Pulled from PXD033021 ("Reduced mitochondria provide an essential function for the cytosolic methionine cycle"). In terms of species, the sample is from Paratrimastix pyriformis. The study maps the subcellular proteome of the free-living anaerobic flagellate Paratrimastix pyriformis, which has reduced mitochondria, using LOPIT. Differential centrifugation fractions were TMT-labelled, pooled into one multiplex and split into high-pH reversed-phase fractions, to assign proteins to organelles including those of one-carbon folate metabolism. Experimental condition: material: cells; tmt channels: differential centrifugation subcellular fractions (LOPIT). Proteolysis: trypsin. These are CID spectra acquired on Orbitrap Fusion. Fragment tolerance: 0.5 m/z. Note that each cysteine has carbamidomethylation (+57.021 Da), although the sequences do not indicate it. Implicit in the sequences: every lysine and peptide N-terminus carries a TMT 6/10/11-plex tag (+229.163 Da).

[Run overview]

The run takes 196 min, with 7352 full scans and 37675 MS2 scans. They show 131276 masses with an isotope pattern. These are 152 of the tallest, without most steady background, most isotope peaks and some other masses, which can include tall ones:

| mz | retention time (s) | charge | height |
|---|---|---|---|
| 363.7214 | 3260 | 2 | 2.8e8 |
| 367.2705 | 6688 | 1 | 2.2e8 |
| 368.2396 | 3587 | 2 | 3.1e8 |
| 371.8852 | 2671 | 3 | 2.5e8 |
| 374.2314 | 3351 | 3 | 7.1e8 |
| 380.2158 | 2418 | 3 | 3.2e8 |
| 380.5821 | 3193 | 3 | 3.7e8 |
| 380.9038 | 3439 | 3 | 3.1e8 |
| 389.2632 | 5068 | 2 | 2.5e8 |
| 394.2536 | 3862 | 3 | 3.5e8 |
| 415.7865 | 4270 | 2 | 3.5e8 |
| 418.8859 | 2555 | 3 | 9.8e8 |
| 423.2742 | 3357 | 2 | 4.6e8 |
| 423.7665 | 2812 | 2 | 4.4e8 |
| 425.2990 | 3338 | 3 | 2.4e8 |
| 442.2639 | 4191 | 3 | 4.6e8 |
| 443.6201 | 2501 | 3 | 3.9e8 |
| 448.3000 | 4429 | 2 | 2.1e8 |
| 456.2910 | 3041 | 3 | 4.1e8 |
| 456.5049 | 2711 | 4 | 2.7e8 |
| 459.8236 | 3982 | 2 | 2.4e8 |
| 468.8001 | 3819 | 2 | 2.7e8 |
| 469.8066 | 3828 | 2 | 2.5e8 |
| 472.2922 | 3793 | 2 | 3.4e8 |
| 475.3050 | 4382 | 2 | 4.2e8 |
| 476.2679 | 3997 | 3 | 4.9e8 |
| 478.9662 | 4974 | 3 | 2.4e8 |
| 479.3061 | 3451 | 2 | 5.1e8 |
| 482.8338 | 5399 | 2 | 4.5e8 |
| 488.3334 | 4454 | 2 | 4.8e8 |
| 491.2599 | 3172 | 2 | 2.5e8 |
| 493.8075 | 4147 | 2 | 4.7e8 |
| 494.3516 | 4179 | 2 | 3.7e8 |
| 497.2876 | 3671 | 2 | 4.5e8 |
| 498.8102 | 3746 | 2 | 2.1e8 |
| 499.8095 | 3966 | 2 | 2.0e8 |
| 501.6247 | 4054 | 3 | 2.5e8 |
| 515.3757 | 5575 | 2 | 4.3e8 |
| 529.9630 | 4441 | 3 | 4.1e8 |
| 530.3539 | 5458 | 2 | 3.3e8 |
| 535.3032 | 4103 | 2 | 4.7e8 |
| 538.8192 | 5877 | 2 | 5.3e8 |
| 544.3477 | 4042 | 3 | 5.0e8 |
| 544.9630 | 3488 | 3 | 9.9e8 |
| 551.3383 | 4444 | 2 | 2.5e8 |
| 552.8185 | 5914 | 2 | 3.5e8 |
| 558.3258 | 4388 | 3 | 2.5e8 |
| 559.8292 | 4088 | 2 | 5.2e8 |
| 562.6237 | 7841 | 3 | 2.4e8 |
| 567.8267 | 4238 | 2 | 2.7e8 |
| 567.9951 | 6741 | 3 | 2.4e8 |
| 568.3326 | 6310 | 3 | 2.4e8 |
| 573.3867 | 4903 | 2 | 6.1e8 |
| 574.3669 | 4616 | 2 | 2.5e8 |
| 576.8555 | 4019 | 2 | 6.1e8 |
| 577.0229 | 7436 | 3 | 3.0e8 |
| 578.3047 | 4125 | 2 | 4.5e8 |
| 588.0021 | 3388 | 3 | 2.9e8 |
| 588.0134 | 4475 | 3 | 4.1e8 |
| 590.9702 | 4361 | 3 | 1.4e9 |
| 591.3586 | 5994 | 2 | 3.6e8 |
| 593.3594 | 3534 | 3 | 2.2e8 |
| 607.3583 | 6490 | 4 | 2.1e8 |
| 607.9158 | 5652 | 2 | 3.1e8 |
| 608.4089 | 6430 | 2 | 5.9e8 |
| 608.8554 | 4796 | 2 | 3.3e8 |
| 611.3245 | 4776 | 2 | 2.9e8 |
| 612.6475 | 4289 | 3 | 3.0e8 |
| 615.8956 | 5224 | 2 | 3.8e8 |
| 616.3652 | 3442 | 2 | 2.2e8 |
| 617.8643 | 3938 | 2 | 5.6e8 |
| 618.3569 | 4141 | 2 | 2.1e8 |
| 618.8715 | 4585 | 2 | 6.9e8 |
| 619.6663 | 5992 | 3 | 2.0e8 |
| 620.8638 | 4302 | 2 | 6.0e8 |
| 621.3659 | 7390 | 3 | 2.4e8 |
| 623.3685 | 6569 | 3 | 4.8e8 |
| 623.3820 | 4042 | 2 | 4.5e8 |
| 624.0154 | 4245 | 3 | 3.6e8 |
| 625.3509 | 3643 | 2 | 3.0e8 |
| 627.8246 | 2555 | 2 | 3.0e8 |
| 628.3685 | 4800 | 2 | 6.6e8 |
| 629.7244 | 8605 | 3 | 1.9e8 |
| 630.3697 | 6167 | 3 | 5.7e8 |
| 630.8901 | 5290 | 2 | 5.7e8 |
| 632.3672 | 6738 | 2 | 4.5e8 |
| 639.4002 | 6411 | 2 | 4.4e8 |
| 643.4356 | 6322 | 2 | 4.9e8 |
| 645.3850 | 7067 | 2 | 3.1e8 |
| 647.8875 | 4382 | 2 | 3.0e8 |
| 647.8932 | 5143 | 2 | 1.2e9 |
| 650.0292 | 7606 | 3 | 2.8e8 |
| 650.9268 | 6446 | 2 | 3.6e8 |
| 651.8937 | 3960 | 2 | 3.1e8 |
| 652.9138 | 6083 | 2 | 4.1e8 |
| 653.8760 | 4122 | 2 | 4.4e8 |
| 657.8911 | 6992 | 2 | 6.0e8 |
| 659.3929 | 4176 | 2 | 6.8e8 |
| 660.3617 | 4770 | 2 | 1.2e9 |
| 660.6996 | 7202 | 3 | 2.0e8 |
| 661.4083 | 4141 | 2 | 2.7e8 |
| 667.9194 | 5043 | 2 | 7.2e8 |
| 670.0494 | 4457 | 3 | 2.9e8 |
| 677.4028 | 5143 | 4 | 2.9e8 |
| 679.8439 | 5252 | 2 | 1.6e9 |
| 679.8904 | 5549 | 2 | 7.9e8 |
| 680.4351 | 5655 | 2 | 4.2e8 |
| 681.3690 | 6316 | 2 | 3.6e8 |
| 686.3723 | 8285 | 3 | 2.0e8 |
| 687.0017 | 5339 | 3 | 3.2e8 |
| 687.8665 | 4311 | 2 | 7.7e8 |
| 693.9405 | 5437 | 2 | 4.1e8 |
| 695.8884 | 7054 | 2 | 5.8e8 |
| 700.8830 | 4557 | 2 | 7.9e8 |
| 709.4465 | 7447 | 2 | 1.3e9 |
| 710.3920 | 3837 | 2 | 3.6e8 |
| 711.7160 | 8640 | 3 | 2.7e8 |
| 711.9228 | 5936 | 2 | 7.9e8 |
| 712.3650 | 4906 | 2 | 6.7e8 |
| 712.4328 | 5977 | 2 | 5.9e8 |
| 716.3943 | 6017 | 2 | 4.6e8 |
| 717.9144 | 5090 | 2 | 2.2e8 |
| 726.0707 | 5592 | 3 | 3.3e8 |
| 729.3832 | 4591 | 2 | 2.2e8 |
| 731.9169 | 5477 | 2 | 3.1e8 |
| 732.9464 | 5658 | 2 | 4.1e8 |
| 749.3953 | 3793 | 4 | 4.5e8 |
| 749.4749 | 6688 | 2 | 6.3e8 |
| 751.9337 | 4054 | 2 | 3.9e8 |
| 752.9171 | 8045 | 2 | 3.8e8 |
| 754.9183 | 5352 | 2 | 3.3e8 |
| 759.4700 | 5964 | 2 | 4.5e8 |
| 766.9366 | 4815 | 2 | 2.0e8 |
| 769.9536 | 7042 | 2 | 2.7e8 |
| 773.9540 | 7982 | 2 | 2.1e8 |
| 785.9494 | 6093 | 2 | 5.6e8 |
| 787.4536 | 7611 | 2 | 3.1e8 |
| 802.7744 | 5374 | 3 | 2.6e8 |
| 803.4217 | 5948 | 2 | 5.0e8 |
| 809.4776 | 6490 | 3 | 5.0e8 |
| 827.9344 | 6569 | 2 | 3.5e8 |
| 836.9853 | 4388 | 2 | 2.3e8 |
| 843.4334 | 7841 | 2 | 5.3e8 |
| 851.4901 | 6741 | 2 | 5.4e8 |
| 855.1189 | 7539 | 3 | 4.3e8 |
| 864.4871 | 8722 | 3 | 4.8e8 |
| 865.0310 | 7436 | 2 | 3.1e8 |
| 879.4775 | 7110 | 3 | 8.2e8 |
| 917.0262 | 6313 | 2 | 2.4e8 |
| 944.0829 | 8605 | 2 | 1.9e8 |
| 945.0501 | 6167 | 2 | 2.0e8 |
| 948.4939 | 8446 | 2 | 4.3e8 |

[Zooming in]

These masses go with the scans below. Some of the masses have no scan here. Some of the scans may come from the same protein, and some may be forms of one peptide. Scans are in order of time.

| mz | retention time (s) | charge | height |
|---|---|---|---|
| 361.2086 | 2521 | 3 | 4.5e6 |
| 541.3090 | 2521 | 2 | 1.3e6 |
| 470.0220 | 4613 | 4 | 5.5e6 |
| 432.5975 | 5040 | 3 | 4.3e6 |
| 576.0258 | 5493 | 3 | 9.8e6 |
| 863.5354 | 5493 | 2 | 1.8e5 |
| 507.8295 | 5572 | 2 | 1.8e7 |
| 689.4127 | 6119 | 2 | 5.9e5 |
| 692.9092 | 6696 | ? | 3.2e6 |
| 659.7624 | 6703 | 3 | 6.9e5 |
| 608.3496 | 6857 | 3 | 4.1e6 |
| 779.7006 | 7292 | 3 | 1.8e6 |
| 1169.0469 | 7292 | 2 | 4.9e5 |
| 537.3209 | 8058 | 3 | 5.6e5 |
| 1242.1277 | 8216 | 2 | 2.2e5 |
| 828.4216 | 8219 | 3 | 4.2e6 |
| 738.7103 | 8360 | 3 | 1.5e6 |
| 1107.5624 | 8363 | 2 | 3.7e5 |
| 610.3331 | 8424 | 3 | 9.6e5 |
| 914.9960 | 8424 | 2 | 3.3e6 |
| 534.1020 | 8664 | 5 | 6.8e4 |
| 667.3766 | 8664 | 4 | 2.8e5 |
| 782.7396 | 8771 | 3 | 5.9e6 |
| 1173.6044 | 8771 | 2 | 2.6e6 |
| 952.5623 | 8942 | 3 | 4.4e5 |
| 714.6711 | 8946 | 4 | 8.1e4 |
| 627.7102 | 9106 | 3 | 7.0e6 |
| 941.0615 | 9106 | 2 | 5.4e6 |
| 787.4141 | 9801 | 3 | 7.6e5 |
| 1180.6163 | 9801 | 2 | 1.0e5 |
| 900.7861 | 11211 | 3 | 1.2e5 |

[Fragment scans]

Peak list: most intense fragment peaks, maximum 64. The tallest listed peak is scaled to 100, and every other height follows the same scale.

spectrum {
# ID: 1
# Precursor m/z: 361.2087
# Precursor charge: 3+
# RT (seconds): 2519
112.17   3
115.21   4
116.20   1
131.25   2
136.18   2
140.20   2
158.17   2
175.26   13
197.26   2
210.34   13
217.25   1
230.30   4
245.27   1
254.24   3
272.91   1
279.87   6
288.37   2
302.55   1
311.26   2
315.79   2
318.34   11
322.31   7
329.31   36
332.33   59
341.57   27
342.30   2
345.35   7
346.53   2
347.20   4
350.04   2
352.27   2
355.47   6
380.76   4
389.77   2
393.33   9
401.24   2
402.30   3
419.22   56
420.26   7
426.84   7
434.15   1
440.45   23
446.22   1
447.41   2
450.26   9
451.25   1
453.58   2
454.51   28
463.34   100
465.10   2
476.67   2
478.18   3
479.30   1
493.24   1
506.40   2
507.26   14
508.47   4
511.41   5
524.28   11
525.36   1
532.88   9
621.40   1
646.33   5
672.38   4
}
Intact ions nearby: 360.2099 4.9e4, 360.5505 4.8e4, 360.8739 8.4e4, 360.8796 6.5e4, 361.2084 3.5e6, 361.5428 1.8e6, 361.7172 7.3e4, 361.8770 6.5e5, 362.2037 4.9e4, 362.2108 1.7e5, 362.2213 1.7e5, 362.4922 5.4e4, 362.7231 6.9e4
Proposed peptide: YGGRPFR, high, 99%
Source protein: Nuclear transport factor 2 (PAPYR_1340, A0ABQ8UTJ8)
Marked peaks: 136.18: immonium Y | 158.17: y1-NH3 | 175.26: y1 | 210.34: y3(2+) | 322.31: y2 | 332.33: b4(2+) | 345.35: y6(2+) | 380.76: b5(2+) | 393.33: b1 | 401.24: y3-H2O | 402.30: y3-NH3 | 419.22: y3 | 420.26: y3 iso1 | 450.26: b2 | 451.25: b2 iso1 | 454.51: b6(2+) | 507.26: b3

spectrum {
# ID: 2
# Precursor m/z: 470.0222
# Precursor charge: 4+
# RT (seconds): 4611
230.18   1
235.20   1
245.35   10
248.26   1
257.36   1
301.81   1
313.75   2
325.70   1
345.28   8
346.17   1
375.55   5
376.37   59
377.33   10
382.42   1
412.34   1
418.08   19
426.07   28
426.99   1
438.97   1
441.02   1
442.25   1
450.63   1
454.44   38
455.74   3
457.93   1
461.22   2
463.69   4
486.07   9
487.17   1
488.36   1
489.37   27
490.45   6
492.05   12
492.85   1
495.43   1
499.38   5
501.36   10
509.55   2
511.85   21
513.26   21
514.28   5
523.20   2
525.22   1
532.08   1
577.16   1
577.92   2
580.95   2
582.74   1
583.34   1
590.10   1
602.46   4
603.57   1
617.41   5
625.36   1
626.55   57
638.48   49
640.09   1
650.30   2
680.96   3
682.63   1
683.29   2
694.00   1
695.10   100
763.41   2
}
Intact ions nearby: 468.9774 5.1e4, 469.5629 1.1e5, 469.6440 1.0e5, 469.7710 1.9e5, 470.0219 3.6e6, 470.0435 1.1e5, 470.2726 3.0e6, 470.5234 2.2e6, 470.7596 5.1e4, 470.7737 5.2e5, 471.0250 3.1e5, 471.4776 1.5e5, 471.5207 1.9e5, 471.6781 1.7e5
Proposed peptide: DPALPHHYDIIK, high, 99%
Source protein: Uncharacterized protein (PAPYR_4690, A0ABQ8UJJ0)
Marked peaks: 245.35: y2(2+) | 345.28: b1 | 376.37: y1 | 377.33: y1 iso1 | 418.08: y8(3+) | 426.07: b9(3+) | 455.74: y9(3+) | 489.37: y2 | 499.38: b7(2+) | 511.85: y11(3+) | 513.26: b3 | 514.28: b3 iso1 | 577.92: y7(2+) | 580.95: b8(2+) | 602.46: y3 | 603.57: y3 iso1 | 617.41: y8-H2O(2+) | 626.55: y8(2+) | 638.48: b9(2+) | 695.10: b10(2+)

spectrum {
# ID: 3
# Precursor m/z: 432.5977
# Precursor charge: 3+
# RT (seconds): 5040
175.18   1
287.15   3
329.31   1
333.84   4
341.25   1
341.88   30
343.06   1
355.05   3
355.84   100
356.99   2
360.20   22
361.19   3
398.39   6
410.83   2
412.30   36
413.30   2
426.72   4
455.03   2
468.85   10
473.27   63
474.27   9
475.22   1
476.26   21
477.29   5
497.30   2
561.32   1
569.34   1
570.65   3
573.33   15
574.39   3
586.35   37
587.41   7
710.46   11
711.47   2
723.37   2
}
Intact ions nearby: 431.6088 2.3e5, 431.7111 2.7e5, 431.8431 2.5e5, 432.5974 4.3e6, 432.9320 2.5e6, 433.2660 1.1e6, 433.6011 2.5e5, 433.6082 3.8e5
Proposed peptide: VFPHILGQR, high, 99%
Source protein: Uncharacterized protein (PAPYR_4690, A0ABQ8UJJ0)
Marked peaks: 287.15: b3(2+) | 355.84: b4(2+) | 360.20: y3 | 361.19: y3 iso1 | 412.30: b5(2+) | 426.72: parent-H2O(3+) | 468.85: b6(2+) | 473.27: y4 | 474.27: y4 iso1 | 476.26: b2 | 477.29: b2 iso1 | 573.33: b3 | 574.39: b3 iso1 | 586.35: y5 | 587.41: y5 iso1 | 710.46: b4 | 711.47: b4 iso1 | 723.37: y6

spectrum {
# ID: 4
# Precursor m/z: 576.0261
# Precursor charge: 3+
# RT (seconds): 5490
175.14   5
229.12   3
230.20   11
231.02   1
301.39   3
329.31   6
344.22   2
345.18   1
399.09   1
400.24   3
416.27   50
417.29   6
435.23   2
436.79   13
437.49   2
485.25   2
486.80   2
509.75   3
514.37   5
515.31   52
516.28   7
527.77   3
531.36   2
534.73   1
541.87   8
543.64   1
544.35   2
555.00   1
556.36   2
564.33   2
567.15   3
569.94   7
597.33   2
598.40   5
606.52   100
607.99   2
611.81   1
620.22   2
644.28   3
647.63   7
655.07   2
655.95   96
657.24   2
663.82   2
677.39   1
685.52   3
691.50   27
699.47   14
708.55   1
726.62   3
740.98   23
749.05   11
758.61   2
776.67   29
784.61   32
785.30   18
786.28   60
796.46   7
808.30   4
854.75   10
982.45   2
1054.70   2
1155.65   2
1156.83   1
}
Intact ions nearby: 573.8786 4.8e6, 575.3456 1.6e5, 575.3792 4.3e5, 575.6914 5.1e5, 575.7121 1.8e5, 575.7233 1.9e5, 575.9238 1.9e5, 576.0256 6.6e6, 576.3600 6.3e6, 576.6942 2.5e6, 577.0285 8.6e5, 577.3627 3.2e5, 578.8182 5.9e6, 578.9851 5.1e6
Proposed peptide: VADKPILDAVAR, high, 99%
Source protein: Uncharacterized protein (PAPYR_4690, A0ABQ8UJJ0)
Marked peaks: 175.14: y1 | 229.12: y2-NH3 | 301.39: a1 | 329.31: b1 | 400.24: b2 | 416.27: y4 | 417.29: y4 iso1 | 436.79: b4(2+) | 514.37: y5-NH3 | 515.31: b3 | 516.28: b3 iso1 | 541.87: b6(2+) | 598.40: b7(2+) | 606.52: y9(2+) | 644.28: y6 | 655.95: b8(2+) | 663.82: y10(2+) | 691.50: b9(2+) | 699.47: y11(2+) | 740.98: b10(2+) | 776.67: b11(2+)

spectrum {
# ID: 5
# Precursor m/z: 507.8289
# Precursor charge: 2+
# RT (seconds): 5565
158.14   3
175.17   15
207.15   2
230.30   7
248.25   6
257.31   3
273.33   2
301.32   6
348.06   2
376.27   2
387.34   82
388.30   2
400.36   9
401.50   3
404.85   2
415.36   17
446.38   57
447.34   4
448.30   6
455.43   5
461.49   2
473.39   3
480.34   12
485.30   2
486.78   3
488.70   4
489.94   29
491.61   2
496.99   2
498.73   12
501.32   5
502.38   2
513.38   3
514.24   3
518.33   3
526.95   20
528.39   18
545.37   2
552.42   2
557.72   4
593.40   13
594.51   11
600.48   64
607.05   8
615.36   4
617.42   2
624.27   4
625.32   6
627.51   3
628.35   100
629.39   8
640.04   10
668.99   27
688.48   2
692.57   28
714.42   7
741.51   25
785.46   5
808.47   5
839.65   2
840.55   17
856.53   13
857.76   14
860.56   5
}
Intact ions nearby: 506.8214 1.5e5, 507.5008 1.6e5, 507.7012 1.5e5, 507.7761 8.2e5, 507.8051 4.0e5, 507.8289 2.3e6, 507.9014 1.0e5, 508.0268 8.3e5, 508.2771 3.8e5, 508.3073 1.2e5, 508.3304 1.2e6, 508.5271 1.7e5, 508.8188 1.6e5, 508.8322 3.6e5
Proposed peptide: AVLDIVR, fairly high, 90%
Source protein: Uncharacterized protein (PAPYR_4804, A0ABQ8UJ80)
Marked peaks: 158.14: y1-NH3 | 175.17: y1 | 273.33: a1 | 301.32: b1 | 387.34: y3 | 388.30: y3 iso1 | 400.36: b2 | 401.50: b2 iso1 | 498.73: parent-H2O(2+) | 513.38: b3 | 615.36: y5 | 628.35: b4 | 629.39: b4 iso1 | 714.42: y6 | 741.51: b5 | 840.55: b6

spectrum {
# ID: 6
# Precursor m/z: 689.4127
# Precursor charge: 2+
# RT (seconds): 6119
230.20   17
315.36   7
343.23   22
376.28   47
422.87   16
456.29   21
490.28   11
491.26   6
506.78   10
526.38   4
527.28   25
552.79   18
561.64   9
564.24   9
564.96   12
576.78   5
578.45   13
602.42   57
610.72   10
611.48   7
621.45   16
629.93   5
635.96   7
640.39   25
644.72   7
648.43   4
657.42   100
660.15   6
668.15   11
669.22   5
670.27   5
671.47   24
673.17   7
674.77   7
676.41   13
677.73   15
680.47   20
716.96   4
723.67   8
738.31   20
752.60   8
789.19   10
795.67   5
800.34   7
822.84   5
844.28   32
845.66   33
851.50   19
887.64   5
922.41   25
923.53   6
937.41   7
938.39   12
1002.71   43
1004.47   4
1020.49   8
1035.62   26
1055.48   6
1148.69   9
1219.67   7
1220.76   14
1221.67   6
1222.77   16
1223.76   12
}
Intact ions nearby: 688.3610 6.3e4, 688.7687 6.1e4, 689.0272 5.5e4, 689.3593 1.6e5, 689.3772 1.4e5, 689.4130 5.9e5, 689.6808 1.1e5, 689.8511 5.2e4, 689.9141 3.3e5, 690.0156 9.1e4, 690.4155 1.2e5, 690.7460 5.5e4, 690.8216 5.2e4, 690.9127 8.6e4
Proposed peptide: LLALCSDK, high, 99%
Source protein: Uncharacterized protein (PAPYR_4690, A0ABQ8UJJ0)
Marked peaks: 315.36: a1 | 343.23: b1 | 376.28: y1 | 456.29: b2 | 527.28: b3 | 578.45: y3 | 640.39: b4 | 680.47: parent-H2O(2+) | 738.31: y4 | 800.34: b5 | 851.50: y5 | 887.64: b6 | 922.41: y6 | 923.53: y6 iso1 | 1002.71: b7 | 1035.62: y7

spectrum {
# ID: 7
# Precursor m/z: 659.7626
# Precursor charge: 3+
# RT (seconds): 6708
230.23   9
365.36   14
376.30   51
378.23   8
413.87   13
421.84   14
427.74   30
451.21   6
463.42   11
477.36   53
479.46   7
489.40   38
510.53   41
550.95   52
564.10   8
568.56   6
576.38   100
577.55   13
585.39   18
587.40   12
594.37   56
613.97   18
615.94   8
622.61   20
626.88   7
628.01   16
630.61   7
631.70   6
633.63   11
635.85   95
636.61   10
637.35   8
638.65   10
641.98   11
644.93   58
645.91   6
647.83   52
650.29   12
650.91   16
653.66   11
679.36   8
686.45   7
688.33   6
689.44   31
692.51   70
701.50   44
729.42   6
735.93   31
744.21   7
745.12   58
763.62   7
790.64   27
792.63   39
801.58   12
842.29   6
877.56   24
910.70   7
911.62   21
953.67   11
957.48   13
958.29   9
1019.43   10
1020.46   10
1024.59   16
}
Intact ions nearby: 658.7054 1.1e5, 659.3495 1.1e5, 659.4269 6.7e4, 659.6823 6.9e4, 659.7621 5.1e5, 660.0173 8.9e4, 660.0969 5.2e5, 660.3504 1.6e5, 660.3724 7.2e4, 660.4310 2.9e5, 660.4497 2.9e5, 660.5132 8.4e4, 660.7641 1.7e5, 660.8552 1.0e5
Proposed peptide: KPAVVFSTLSLK, high, 99%
Source protein: Uncharacterized protein (PAPYR_4690, A0ABQ8UJJ0)
Marked peaks: 376.30: y1 | 378.23: b3(2+) | 427.74: b4(2+) | 477.36: b5(2+) | 489.40: y2 | 550.95: b6(2+) | 576.38: y3 | 577.55: y3 iso1 | 585.39: b7-H2O(2+) | 587.40: b1 | 594.37: b7(2+) | 644.93: b8(2+) | 647.83: y10(2+) | 689.44: y4 | 692.51: b9-H2O(2+) | 701.50: b9(2+) | 735.93: b10-H2O(2+) | 745.12: b10(2+) | 790.64: y5 | 792.63: b11-H2O(2+) | 801.58: b11(2+) | 877.56: y6 | 953.67: b5 | 1024.59: y7

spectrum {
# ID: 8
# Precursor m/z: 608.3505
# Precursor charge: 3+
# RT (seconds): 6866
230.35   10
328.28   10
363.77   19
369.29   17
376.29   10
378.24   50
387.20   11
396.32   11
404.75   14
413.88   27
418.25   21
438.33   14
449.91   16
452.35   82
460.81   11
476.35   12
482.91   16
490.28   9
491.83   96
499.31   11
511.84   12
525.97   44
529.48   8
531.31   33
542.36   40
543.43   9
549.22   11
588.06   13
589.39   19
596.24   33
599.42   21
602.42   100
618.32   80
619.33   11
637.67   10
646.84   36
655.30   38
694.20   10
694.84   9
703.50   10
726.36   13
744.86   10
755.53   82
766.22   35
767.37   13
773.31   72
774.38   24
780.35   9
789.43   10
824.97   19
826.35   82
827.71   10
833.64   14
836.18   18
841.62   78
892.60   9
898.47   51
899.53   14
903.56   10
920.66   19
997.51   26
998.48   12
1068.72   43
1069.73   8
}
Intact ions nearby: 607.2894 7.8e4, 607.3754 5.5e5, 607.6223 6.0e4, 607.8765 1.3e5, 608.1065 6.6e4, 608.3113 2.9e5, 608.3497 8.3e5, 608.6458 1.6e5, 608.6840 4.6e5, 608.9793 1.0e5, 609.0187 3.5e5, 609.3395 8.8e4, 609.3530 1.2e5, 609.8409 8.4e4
Proposed peptide: LAQIADGVAHSLTAAR, high, 99%
Source protein: Uncharacterized protein (PAPYR_4690, A0ABQ8UJJ0)
Marked peaks: 328.28: y10(3+) or b4(2+) | 378.24: y7(2+) | 396.32: b2-H2O | 413.88: y8(2+) | 418.25: y4 | 490.28: b8-H2O(2+) | 491.83: y10(2+) | 499.31: b8(2+) | 525.97: b9-H2O(2+) | 531.31: y5 | 542.36: b3 | 543.43: b3 iso1 | 549.22: y11(2+) | 602.42: parent-H2O(3+) | 618.32: y6 | 619.33: y6 iso1 | 646.84: b11(2+) | 655.30: b4 | 703.50: b12(2+) | 726.36: b5 | 755.53: y7 | 789.43: b14(2+) | 824.97: b15(2+) | 826.35: y8 | 841.62: b6 | 898.47: b7 | 899.53: b7 iso1 | 997.51: b8 | 998.48: b8 iso1 | 1068.72: b9 | 1069.73: b9 iso1

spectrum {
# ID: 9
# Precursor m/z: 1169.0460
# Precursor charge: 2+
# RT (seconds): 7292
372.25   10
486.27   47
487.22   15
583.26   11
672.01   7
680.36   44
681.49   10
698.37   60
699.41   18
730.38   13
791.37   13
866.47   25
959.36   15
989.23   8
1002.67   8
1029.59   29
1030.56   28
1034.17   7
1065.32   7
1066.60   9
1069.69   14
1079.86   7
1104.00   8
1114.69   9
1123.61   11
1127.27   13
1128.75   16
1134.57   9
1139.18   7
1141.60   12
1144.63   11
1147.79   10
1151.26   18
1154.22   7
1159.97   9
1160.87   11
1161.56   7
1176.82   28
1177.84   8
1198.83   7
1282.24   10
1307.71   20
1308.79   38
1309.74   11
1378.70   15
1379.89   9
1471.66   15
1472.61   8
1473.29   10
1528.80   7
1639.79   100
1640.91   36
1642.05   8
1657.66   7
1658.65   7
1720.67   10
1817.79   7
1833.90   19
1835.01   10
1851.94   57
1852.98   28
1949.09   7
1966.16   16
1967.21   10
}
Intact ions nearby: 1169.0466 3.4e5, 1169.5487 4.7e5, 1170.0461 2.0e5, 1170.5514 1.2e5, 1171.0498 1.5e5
Proposed peptide: AANPDTCAMFYGEGSFLTR, high, 99%
Source protein: Nuclear transport factor 2 (PAPYR_1340, A0ABQ8UTJ8)
Marked peaks: 372.25: b2 | 486.27: b3 | 487.22: b3 iso1 | 583.26: b4 | 680.36: y6 | 698.37: b5 | 699.41: b5 iso1 | 791.37: y7-H2O | 866.47: y8 | 959.36: b7 | 1002.67: a8 | 1029.59: y9 | 1144.63: b9-NH3 | 1159.97: parent-H2O(2+) | 1161.56: b9 | 1176.82: y10 | 1177.84: y10 iso1 | 1307.71: y11 | 1308.79: b10 | 1309.74: b10 iso1 | 1378.70: y12 | 1379.89: y12 iso1 | 1471.66: b11 | 1472.61: b11 iso1 | 1528.80: b12 | 1639.79: y14 | 1640.91: y14 iso1 | 1657.66: b13 | 1658.65: b13 iso1 | 1833.90: y16-H2O | 1835.01: y16-H2O iso1 | 1851.94: y16 | 1852.98: y16 iso1 | 1949.09: b16

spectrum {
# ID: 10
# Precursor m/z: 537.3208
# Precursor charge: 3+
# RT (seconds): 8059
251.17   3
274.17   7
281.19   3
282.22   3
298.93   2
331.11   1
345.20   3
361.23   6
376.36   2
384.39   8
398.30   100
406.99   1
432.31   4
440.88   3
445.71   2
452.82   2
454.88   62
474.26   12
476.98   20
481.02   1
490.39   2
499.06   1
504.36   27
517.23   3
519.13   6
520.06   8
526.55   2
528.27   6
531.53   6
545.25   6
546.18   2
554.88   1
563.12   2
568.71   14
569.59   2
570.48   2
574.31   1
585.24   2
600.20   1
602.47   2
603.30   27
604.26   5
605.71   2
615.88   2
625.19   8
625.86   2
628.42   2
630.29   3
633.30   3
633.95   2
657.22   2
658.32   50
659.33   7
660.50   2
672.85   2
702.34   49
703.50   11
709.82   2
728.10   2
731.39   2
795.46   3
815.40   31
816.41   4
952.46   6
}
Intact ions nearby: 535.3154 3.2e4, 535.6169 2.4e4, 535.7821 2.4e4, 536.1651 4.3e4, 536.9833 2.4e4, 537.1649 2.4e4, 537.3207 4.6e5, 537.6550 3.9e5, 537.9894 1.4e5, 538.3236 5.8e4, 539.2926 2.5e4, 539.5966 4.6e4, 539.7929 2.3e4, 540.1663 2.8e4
Proposed peptide: DSLLHLVELVSR, high, 99%
Source protein: Uncharacterized protein (PAPYR_4690, A0ABQ8UJJ0)
Marked peaks: 345.20: b1 | 361.23: y3 | 398.30: b5(2+) | 432.31: b2 | 454.88: b6(2+) | 474.26: y4 | 476.98: y8(2+) | 504.36: b7(2+) | 517.23: a3 | 545.25: b3 | 546.18: b3 iso1 | 568.71: b8(2+) | 603.30: y5 | 604.26: y5 iso1 | 625.19: b9(2+) | 633.30: y11(2+) | 658.32: b4 | 659.33: b4 iso1 | 702.34: y6 | 703.50: y6 iso1 | 795.46: b5 | 815.40: y7 | 816.41: y7 iso1 | 952.46: y8

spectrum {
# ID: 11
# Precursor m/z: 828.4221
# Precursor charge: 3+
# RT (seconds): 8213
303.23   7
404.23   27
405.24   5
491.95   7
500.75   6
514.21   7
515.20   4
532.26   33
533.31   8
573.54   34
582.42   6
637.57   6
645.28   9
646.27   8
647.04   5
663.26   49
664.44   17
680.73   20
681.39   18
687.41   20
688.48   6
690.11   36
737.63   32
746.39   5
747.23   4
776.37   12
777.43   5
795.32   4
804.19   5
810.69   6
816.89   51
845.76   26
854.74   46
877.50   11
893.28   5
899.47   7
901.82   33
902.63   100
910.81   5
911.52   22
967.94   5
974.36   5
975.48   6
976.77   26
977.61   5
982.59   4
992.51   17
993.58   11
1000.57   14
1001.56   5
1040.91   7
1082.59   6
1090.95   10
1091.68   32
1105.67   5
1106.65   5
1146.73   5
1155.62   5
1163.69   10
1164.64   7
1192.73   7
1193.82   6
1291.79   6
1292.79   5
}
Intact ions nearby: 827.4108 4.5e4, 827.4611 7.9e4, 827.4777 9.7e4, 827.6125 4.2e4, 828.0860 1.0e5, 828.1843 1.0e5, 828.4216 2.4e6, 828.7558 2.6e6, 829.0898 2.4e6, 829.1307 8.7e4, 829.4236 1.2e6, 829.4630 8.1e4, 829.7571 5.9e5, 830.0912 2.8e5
Proposed peptide: VIMNPDTYQSLDTLMQTQR, high, 99%
Source protein: Uncharacterized protein (PAPYR_4690, A0ABQ8UJJ0)
Marked peaks: 303.23: y2 | 404.23: y3 | 405.24: y3 iso1 | 514.21: y4-H2O | 532.26: y4 | 533.31: y4 iso1 | 645.28: y5-H2O | 663.26: y5 | 664.44: y5 iso1 | 687.41: b4 | 688.48: b4 iso1 | 690.11: b10(2+) | 737.63: b11-H2O(2+) | 746.39: b11(2+) | 776.37: y6 | 777.43: y6 iso1 | 854.74: b13(2+) | 877.50: y7 | 899.47: b6 | 975.48: y8-NH3 | 976.77: b15(2+) | 982.59: b7-H2O | 992.51: y8 | 993.58: y8 iso1 | 1000.57: b7 | 1001.56: b7 iso1 | 1090.95: b17(2+) | 1105.67: y9 | 1163.69: b8 | 1164.64: b8 iso1 | 1192.73: y10 | 1193.82: y10 iso1 | 1291.79: b9 | 1292.79: b9 iso1

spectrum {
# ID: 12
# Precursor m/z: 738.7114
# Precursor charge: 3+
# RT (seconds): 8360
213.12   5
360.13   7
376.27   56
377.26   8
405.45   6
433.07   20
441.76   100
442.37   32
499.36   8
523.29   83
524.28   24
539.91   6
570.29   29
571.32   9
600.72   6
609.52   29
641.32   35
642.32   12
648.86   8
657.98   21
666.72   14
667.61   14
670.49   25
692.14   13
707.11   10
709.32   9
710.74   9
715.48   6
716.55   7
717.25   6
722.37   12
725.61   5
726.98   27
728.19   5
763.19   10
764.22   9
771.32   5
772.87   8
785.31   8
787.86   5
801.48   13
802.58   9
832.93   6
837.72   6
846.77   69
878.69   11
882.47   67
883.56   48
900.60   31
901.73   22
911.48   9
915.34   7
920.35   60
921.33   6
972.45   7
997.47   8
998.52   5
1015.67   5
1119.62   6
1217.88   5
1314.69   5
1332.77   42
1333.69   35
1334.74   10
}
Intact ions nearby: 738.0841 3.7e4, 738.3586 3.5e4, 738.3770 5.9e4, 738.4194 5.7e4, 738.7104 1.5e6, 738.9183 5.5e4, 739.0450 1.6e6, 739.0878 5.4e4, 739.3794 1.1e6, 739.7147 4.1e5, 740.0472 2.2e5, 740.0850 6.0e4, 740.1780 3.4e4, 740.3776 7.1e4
Proposed peptide: NLLACVDDSDPDFFK, high, 99%
Source protein: TOG domain-containing protein (PAPYR_4456, A0ABQ8UMK6)
Marked peaks: 376.27: y1 | 377.26: y1 iso1 | 441.76: y5(2+) | 499.36: y6(2+) or b7-H2O(2+) | 523.29: y2 | 524.28: y2 iso1 | 570.29: b3 | 571.32: b3 iso1 | 609.52: b9(2+) | 641.32: b4 | 642.32: b4 iso1 | 648.86: y9-H2O(2+) | 657.98: y9(2+) or b10-H2O(2+) | 666.72: b10(2+) | 670.49: y3 | 715.48: b11(2+) | 772.87: b12(2+) | 785.31: y4 | 801.48: b5 | 846.77: b13(2+) | 882.47: y5 | 883.56: y5 iso1 | 900.60: b6 | 901.73: b6 iso1 | 920.35: b14(2+) | 997.47: y6 | 1015.67: b7 | 1332.77: b10 | 1333.69: b10 iso1

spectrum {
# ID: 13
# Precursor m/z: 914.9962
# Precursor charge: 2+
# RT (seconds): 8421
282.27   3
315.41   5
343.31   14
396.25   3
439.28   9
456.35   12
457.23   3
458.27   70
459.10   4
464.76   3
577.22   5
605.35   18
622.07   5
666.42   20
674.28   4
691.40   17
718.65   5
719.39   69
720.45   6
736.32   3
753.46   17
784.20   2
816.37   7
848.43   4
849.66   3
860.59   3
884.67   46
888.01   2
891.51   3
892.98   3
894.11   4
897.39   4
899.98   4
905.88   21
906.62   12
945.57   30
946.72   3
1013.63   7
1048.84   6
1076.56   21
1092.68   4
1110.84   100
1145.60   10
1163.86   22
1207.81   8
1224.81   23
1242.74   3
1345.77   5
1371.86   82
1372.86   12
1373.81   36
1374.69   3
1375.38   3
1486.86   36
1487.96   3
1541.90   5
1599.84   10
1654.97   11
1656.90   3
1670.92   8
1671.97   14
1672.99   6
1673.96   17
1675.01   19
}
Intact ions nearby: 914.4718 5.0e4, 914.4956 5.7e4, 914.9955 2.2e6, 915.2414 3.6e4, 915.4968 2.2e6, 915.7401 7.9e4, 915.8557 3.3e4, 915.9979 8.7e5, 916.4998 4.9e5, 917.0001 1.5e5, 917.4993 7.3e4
Proposed peptide: LDFNPEMSPLPALR, high, 99%
Source protein: Uncharacterized protein (PAPYR_4690, A0ABQ8UJJ0)
Marked peaks: 315.41: a1 | 343.31: b1 | 439.28: y4-NH3 | 456.35: y4 | 457.23: y4 iso1 | 458.27: b2 | 459.10: b2 iso1 | 605.35: b3 | 666.42: y6 | 691.40: a4 | 719.39: b4 | 720.45: b4 iso1 | 753.46: y7 | 816.37: b5 | 884.67: y8 | 905.88: parent-H2O(2+) | 945.57: b6 | 946.72: b6 iso1 | 1013.63: y9 | 1076.56: b7 | 1092.68: y10-H2O | 1110.84: y10 | 1145.60: b8-H2O | 1163.86: b8 | 1207.81: y11-NH3 | 1224.81: y11 | 1242.74: b9-H2O | 1345.77: a10 | 1371.86: y12 | 1372.86: y12 iso1 | 1373.81: b10 | 1374.69: b10 iso1 | 1486.86: y13 | 1487.96: y13 iso1 | 1541.90: b12 | 1654.97: b13

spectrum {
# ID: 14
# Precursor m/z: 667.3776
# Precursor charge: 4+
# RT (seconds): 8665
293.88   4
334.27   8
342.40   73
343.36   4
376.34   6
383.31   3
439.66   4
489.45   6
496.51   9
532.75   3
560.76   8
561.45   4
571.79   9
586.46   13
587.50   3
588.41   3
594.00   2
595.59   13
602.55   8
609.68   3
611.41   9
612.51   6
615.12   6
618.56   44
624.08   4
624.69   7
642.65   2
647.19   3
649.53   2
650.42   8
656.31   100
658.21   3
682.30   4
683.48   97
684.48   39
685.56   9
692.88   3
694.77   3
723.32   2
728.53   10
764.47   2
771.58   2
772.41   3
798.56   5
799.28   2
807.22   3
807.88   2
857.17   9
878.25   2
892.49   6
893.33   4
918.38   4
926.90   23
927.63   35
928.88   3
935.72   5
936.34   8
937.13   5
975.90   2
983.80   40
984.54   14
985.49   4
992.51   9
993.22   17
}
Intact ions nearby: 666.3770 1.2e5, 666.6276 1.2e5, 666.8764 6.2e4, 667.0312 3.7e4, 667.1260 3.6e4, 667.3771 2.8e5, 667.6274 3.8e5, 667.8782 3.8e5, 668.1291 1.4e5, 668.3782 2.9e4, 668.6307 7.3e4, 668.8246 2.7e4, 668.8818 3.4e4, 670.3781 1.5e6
Proposed peptide: HDDPALLETYASAVASLPPLK, high, 99%
Source protein: Uncharacterized protein (PAPYR_4690, A0ABQ8UJJ0)
Marked peaks: 342.40: y4(2+) | 376.34: y1 | 489.45: y2 | 496.51: b7(2+) | 560.76: b8(2+) | 586.46: y3 | 587.50: y3 iso1 | 611.41: b9(2+) | 683.48: y4 | 684.48: y4 iso1 | 692.88: b10(2+) | 728.53: b11(2+) | 857.17: b14(2+) | 892.49: b15(2+) | 926.90: b16-H2O(2+) | 936.34: b16(2+) | 983.80: b17-H2O(2+) | 992.51: b17(2+)

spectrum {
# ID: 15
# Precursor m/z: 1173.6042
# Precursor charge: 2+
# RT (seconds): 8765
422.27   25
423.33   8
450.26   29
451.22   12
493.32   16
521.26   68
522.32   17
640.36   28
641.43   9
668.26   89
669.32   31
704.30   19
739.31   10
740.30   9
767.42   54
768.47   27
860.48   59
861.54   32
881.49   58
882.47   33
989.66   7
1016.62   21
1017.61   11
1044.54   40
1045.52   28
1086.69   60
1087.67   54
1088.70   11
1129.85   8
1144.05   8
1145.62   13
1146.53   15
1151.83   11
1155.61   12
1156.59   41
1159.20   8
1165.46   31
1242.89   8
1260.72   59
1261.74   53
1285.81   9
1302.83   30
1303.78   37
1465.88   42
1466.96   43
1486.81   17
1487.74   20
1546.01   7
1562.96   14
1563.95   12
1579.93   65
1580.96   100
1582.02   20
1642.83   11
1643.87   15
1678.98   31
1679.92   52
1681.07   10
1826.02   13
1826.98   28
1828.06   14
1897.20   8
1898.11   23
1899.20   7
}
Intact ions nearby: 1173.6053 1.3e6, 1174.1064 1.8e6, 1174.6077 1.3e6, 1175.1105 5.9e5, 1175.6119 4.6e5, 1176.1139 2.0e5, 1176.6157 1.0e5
Proposed peptide: GYAFVNYESPEGVTMALLR, high, 99%
Source protein: Nuclear transport factor 2 (PAPYR_1340, A0ABQ8UTJ8)
Marked peaks: 422.27: a2 | 450.26: b2 | 451.22: b2 iso1 | 493.32: a3 | 521.26: b3 | 522.32: b3 iso1 | 640.36: a4 | 668.26: b4 | 669.32: b4 iso1 | 704.30: y6 | 739.31: a5 | 767.42: b5 | 768.47: b5 iso1 | 860.48: y8 | 861.54: y8 iso1 | 881.49: b6 | 882.47: b6 iso1 | 989.66: y9 | 1016.62: a7 | 1044.54: b7 | 1045.52: b7 iso1 | 1086.69: y10 | 1145.62: a8 | 1155.61: b8-H2O or y11-H2O | 1156.59: b8-NH3 | 1165.46: parent-NH3(2+) | 1260.72: b9 | 1261.74: b9 iso1 | 1285.81: y12-NH3 | 1302.83: y12 | 1465.88: y13 | 1466.96: y13 iso1 | 1486.81: b11 | 1579.93: y14 | 1642.83: b13 | 1678.98: y15 | 1826.02: y16 | 1897.20: y17

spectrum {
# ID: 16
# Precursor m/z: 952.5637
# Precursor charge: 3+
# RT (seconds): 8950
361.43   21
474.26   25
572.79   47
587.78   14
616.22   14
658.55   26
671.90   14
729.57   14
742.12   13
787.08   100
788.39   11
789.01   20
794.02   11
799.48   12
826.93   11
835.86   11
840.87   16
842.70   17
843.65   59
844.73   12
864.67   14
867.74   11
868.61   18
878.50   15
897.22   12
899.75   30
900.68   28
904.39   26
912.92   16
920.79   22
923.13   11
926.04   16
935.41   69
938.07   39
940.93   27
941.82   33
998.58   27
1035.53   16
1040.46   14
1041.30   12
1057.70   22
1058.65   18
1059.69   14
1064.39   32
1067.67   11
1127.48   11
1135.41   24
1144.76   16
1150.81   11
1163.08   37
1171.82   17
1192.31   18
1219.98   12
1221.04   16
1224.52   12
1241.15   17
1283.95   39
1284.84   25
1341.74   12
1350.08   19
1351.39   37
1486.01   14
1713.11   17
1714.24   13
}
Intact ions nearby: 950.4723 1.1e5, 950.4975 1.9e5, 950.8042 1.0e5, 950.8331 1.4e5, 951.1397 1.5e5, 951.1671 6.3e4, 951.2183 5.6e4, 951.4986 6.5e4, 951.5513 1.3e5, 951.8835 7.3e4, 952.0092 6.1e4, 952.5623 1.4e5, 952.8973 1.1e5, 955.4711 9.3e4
Proposed peptide: MLIAEKPESDLLTLNLGTVALR, high, 99%
Source protein: Uncharacterized protein (PAPYR_4690, A0ABQ8UJJ0)
Marked peaks: 361.43: b1 | 474.26: b2 | 572.79: b6(2+) | 658.55: b4 | 729.57: y7 | 787.08: b10(2+) | 843.65: y8 | 844.73: y8 iso1 | 941.82: b13-H2O(2+) | 1035.53: y17(2+) | 1057.70: y10 | 1058.65: y10 iso1 | 1064.39: b15(2+) | 1135.41: y19(2+) | 1144.76: b6 | 1283.95: y12 | 1341.74: b21(2+) | 1486.01: y14

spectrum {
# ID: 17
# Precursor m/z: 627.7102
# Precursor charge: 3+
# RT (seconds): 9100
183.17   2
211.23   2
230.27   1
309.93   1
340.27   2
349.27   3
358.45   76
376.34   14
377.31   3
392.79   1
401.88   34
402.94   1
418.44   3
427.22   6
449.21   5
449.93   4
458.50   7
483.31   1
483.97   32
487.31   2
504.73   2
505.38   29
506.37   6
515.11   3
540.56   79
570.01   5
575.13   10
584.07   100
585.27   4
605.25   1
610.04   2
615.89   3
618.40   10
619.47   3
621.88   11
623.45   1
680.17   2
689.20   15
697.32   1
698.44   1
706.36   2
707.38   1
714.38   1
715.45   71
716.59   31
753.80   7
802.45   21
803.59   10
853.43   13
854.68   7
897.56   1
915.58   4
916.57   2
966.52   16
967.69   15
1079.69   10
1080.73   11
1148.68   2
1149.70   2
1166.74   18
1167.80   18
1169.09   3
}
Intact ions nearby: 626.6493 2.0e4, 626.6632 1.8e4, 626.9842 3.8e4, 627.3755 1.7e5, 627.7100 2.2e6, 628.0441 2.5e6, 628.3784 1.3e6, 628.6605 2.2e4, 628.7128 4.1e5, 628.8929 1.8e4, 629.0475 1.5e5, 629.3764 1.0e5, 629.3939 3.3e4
Proposed peptide: FVETFILSPIEK, high, 99%
Source protein: Nuclear transport factor 2 (PAPYR_1340, A0ABQ8UTJ8)
Marked peaks: 349.27: a1 | 358.45: y4(2+) | 376.34: y1 | 401.88: y5(2+) | 427.22: b5(2+) | 449.21: y6-H2O(2+) | 458.50: y6(2+) | 483.97: b6(2+) | 505.38: y2 | 506.37: y2 iso1 | 515.11: y7(2+) | 540.56: b7(2+) | 584.07: b8(2+) | 618.40: y3 | 619.47: y3 iso1 | 621.88: parent-H2O(3+) | 689.20: b10(2+) | 706.36: b4 | 707.38: b4 iso1 | 715.45: y4 | 716.59: y4 iso1 | 802.45: y5 | 803.59: y5 iso1 | 853.43: b5 | 915.58: y6 | 916.57: y6 iso1 | 966.52: b6 | 1079.69: b7 | 1166.74: b8

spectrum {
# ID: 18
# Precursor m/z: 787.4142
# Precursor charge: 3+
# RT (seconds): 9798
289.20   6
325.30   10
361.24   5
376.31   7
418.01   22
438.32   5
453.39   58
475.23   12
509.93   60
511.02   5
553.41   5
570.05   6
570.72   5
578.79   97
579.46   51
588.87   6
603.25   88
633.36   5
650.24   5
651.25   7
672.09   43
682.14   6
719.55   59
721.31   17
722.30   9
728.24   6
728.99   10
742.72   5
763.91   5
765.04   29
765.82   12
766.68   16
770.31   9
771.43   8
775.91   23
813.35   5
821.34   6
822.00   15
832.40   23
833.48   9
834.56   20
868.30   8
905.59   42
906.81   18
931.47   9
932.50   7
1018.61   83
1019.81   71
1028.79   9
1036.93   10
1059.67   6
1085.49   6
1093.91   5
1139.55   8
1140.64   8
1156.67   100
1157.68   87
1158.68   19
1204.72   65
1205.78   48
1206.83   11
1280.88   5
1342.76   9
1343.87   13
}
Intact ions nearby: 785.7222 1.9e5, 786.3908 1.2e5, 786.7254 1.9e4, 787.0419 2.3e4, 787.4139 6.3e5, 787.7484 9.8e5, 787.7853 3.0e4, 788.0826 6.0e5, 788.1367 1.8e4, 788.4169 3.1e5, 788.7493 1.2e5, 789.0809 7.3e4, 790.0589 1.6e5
Proposed peptide: YQEAIALWPQVLDEWNR, high, 99%
Source protein: TOG domain-containing protein (PAPYR_4456, A0ABQ8UMK6)
Marked peaks: 289.20: y2 | 361.24: b4(2+) | 418.01: b5(2+) | 453.39: b6(2+) | 475.23: y3 | 509.93: b7(2+) | 570.05: y9-H2O(2+) | 578.79: y9(2+) | 603.25: b8(2+) | 633.36: b3-NH3 | 672.09: y10(2+) | 719.55: y5 or y11-H2O(2+) | 721.31: b4 | 722.30: b4 iso1 | 763.91: y12(2+) | 765.04: b11(2+) | 832.40: y6 | 833.48: y6 iso1 | 834.56: b5 | 905.59: b6 | 931.47: y7 | 932.50: y7 iso1 | 1018.61: b7 | 1036.93: b15(2+) | 1059.67: y8 | 1093.91: b16(2+) | 1156.67: y9 | 1157.68: y9 iso1 | 1204.72: b8 | 1205.78: b8 iso1 | 1342.76: y10

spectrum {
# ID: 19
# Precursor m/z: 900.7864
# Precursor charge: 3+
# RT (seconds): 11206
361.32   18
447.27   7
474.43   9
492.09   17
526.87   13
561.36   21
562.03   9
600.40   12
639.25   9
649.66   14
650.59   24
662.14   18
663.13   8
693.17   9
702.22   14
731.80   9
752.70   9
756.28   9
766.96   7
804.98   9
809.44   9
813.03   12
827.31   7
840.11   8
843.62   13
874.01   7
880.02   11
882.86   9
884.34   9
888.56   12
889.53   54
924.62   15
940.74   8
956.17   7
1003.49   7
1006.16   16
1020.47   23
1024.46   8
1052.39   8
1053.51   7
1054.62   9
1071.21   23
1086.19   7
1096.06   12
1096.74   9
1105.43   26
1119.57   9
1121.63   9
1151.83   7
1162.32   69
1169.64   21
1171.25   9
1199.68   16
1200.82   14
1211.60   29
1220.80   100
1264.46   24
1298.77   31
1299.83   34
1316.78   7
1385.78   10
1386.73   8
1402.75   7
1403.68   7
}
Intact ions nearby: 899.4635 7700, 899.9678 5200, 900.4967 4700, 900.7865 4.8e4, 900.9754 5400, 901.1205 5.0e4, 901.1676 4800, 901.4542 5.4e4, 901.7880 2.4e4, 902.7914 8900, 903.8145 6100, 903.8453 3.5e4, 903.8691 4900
Proposed peptide: YFVLNDAFVSFDEDFTSIVSR, high, 99%
Source protein: Nuclear transport factor 2 (PAPYR_1340, A0ABQ8UTJ8)
Marked peaks: 361.32: y3 | 474.43: y4 | 561.36: y5 | 702.22: y12(2+) | 766.96: b11(2+) | 809.44: y7 | 880.02: b13-H2O(2+) | 924.62: y8 | 1199.68: b8 | 1200.82: b8 iso1 | 1298.77: b9 | 1385.78: b10 | 1386.73: b10 iso1 | 1402.75: y12 | 1403.68: y12 iso1

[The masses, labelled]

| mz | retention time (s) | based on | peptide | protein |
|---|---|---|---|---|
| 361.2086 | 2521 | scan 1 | YGGRPFR | Nuclear transport factor 2 (A0ABQ8UTJ8) |
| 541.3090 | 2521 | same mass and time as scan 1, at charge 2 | YGGRPFR | Nuclear transport factor 2 (A0ABQ8UTJ8) |
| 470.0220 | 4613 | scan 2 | DPALPHHYDIIK | Uncharacterized protein (A0ABQ8UJJ0) |
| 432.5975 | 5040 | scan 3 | VFPHILGQR | Uncharacterized protein (A0ABQ8UJJ0) |
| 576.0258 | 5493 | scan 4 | VADKPILDAVAR | Uncharacterized protein (A0ABQ8UJJ0) |
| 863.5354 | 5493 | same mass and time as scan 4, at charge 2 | VADKPILDAVAR | Uncharacterized protein (A0ABQ8UJJ0) |
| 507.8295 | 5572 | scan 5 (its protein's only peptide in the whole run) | AVLDIVR | Uncharacterized protein (A0ABQ8UJ80) (rests on one peptide) |
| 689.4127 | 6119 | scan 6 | LLALCSDK | Uncharacterized protein (A0ABQ8UJJ0) |
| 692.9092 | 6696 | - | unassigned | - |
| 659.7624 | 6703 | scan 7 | KPAVVFSTLSLK | Uncharacterized protein (A0ABQ8UJJ0) |
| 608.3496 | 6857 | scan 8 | LAQIADGVAHSLTAAR | Uncharacterized protein (A0ABQ8UJJ0) |
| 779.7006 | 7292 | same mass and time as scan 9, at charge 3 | AANPDTCAMFYGEGSFLTR | Nuclear transport factor 2 (A0ABQ8UTJ8) |
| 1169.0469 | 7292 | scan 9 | AANPDTCAMFYGEGSFLTR | Nuclear transport factor 2 (A0ABQ8UTJ8) |
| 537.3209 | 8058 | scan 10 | DSLLHLVELVSR | Uncharacterized protein (A0ABQ8UJJ0) |
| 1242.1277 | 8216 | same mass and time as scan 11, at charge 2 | VIMNPDTYQSLDTLMQTQR | Uncharacterized protein (A0ABQ8UJJ0) |
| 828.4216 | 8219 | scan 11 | VIMNPDTYQSLDTLMQTQR | Uncharacterized protein (A0ABQ8UJJ0) |
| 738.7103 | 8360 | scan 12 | NLLACVDDSDPDFFK | TOG domain-containing protein (A0ABQ8UMK6) |
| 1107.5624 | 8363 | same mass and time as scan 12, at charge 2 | NLLACVDDSDPDFFK | TOG domain-containing protein (A0ABQ8UMK6) |
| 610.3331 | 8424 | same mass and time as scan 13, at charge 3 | LDFNPEMSPLPALR | Uncharacterized protein (A0ABQ8UJJ0) |
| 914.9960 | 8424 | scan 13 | LDFNPEMSPLPALR | Uncharacterized protein (A0ABQ8UJJ0) |
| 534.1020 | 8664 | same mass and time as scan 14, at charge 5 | HDDPALLETYASAVASLPPLK | Uncharacterized protein (A0ABQ8UJJ0) |
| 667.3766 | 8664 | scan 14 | HDDPALLETYASAVASLPPLK | Uncharacterized protein (A0ABQ8UJJ0) |
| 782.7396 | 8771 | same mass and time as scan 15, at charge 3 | GYAFVNYESPEGVTMALLR | Nuclear transport factor 2 (A0ABQ8UTJ8) |
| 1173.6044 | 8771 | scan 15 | GYAFVNYESPEGVTMALLR | Nuclear transport factor 2 (A0ABQ8UTJ8) |
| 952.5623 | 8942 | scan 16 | MLIAEKPESDLLTLNLGTVALR | Uncharacterized protein (A0ABQ8UJJ0) |
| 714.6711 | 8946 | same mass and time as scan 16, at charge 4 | MLIAEKPESDLLTLNLGTVALR | Uncharacterized protein (A0ABQ8UJJ0) |
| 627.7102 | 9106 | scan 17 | FVETFILSPIEK | Nuclear transport factor 2 (A0ABQ8UTJ8) |
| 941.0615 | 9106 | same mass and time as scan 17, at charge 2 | FVETFILSPIEK | Nuclear transport factor 2 (A0ABQ8UTJ8) |
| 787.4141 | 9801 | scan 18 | YQEAIALWPQVLDEWNR | TOG domain-containing protein (A0ABQ8UMK6) |
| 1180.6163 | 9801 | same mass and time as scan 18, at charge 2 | YQEAIALWPQVLDEWNR | TOG domain-containing protein (A0ABQ8UMK6) |
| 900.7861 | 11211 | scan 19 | YFVLNDAFVSFDEDFTSIVSR | Nuclear transport factor 2 (A0ABQ8UTJ8) |

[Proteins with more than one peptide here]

- Scans 1, 9, 15, 17 and 19: 5 peptides of Nuclear transport factor 2 (PAPYR_1340, A0ABQ8UTJ8). These scans cover residues 21-39, 99-110, 114-134, 328-346 and 405-411 of its 470 residues.
- Scans 2, 3, 4, 6, 7, 8, 10, 11, 13, 14 and 16: 11 peptides of Uncharacterized protein (PAPYR_4690, A0ABQ8UJJ0). These scans cover residues 96-104, 192-203, 243-254, 267-278, 321-339, 379-400, 449-474, 477-492, 612-619 and 673-693 of its 694 residues.
- Scans 12 and 18: 2 peptides of TOG domain-containing protein (PAPYR_4456, A0ABQ8UMK6). These scans cover residues 28-42 and 123-139 of its 2356 residues.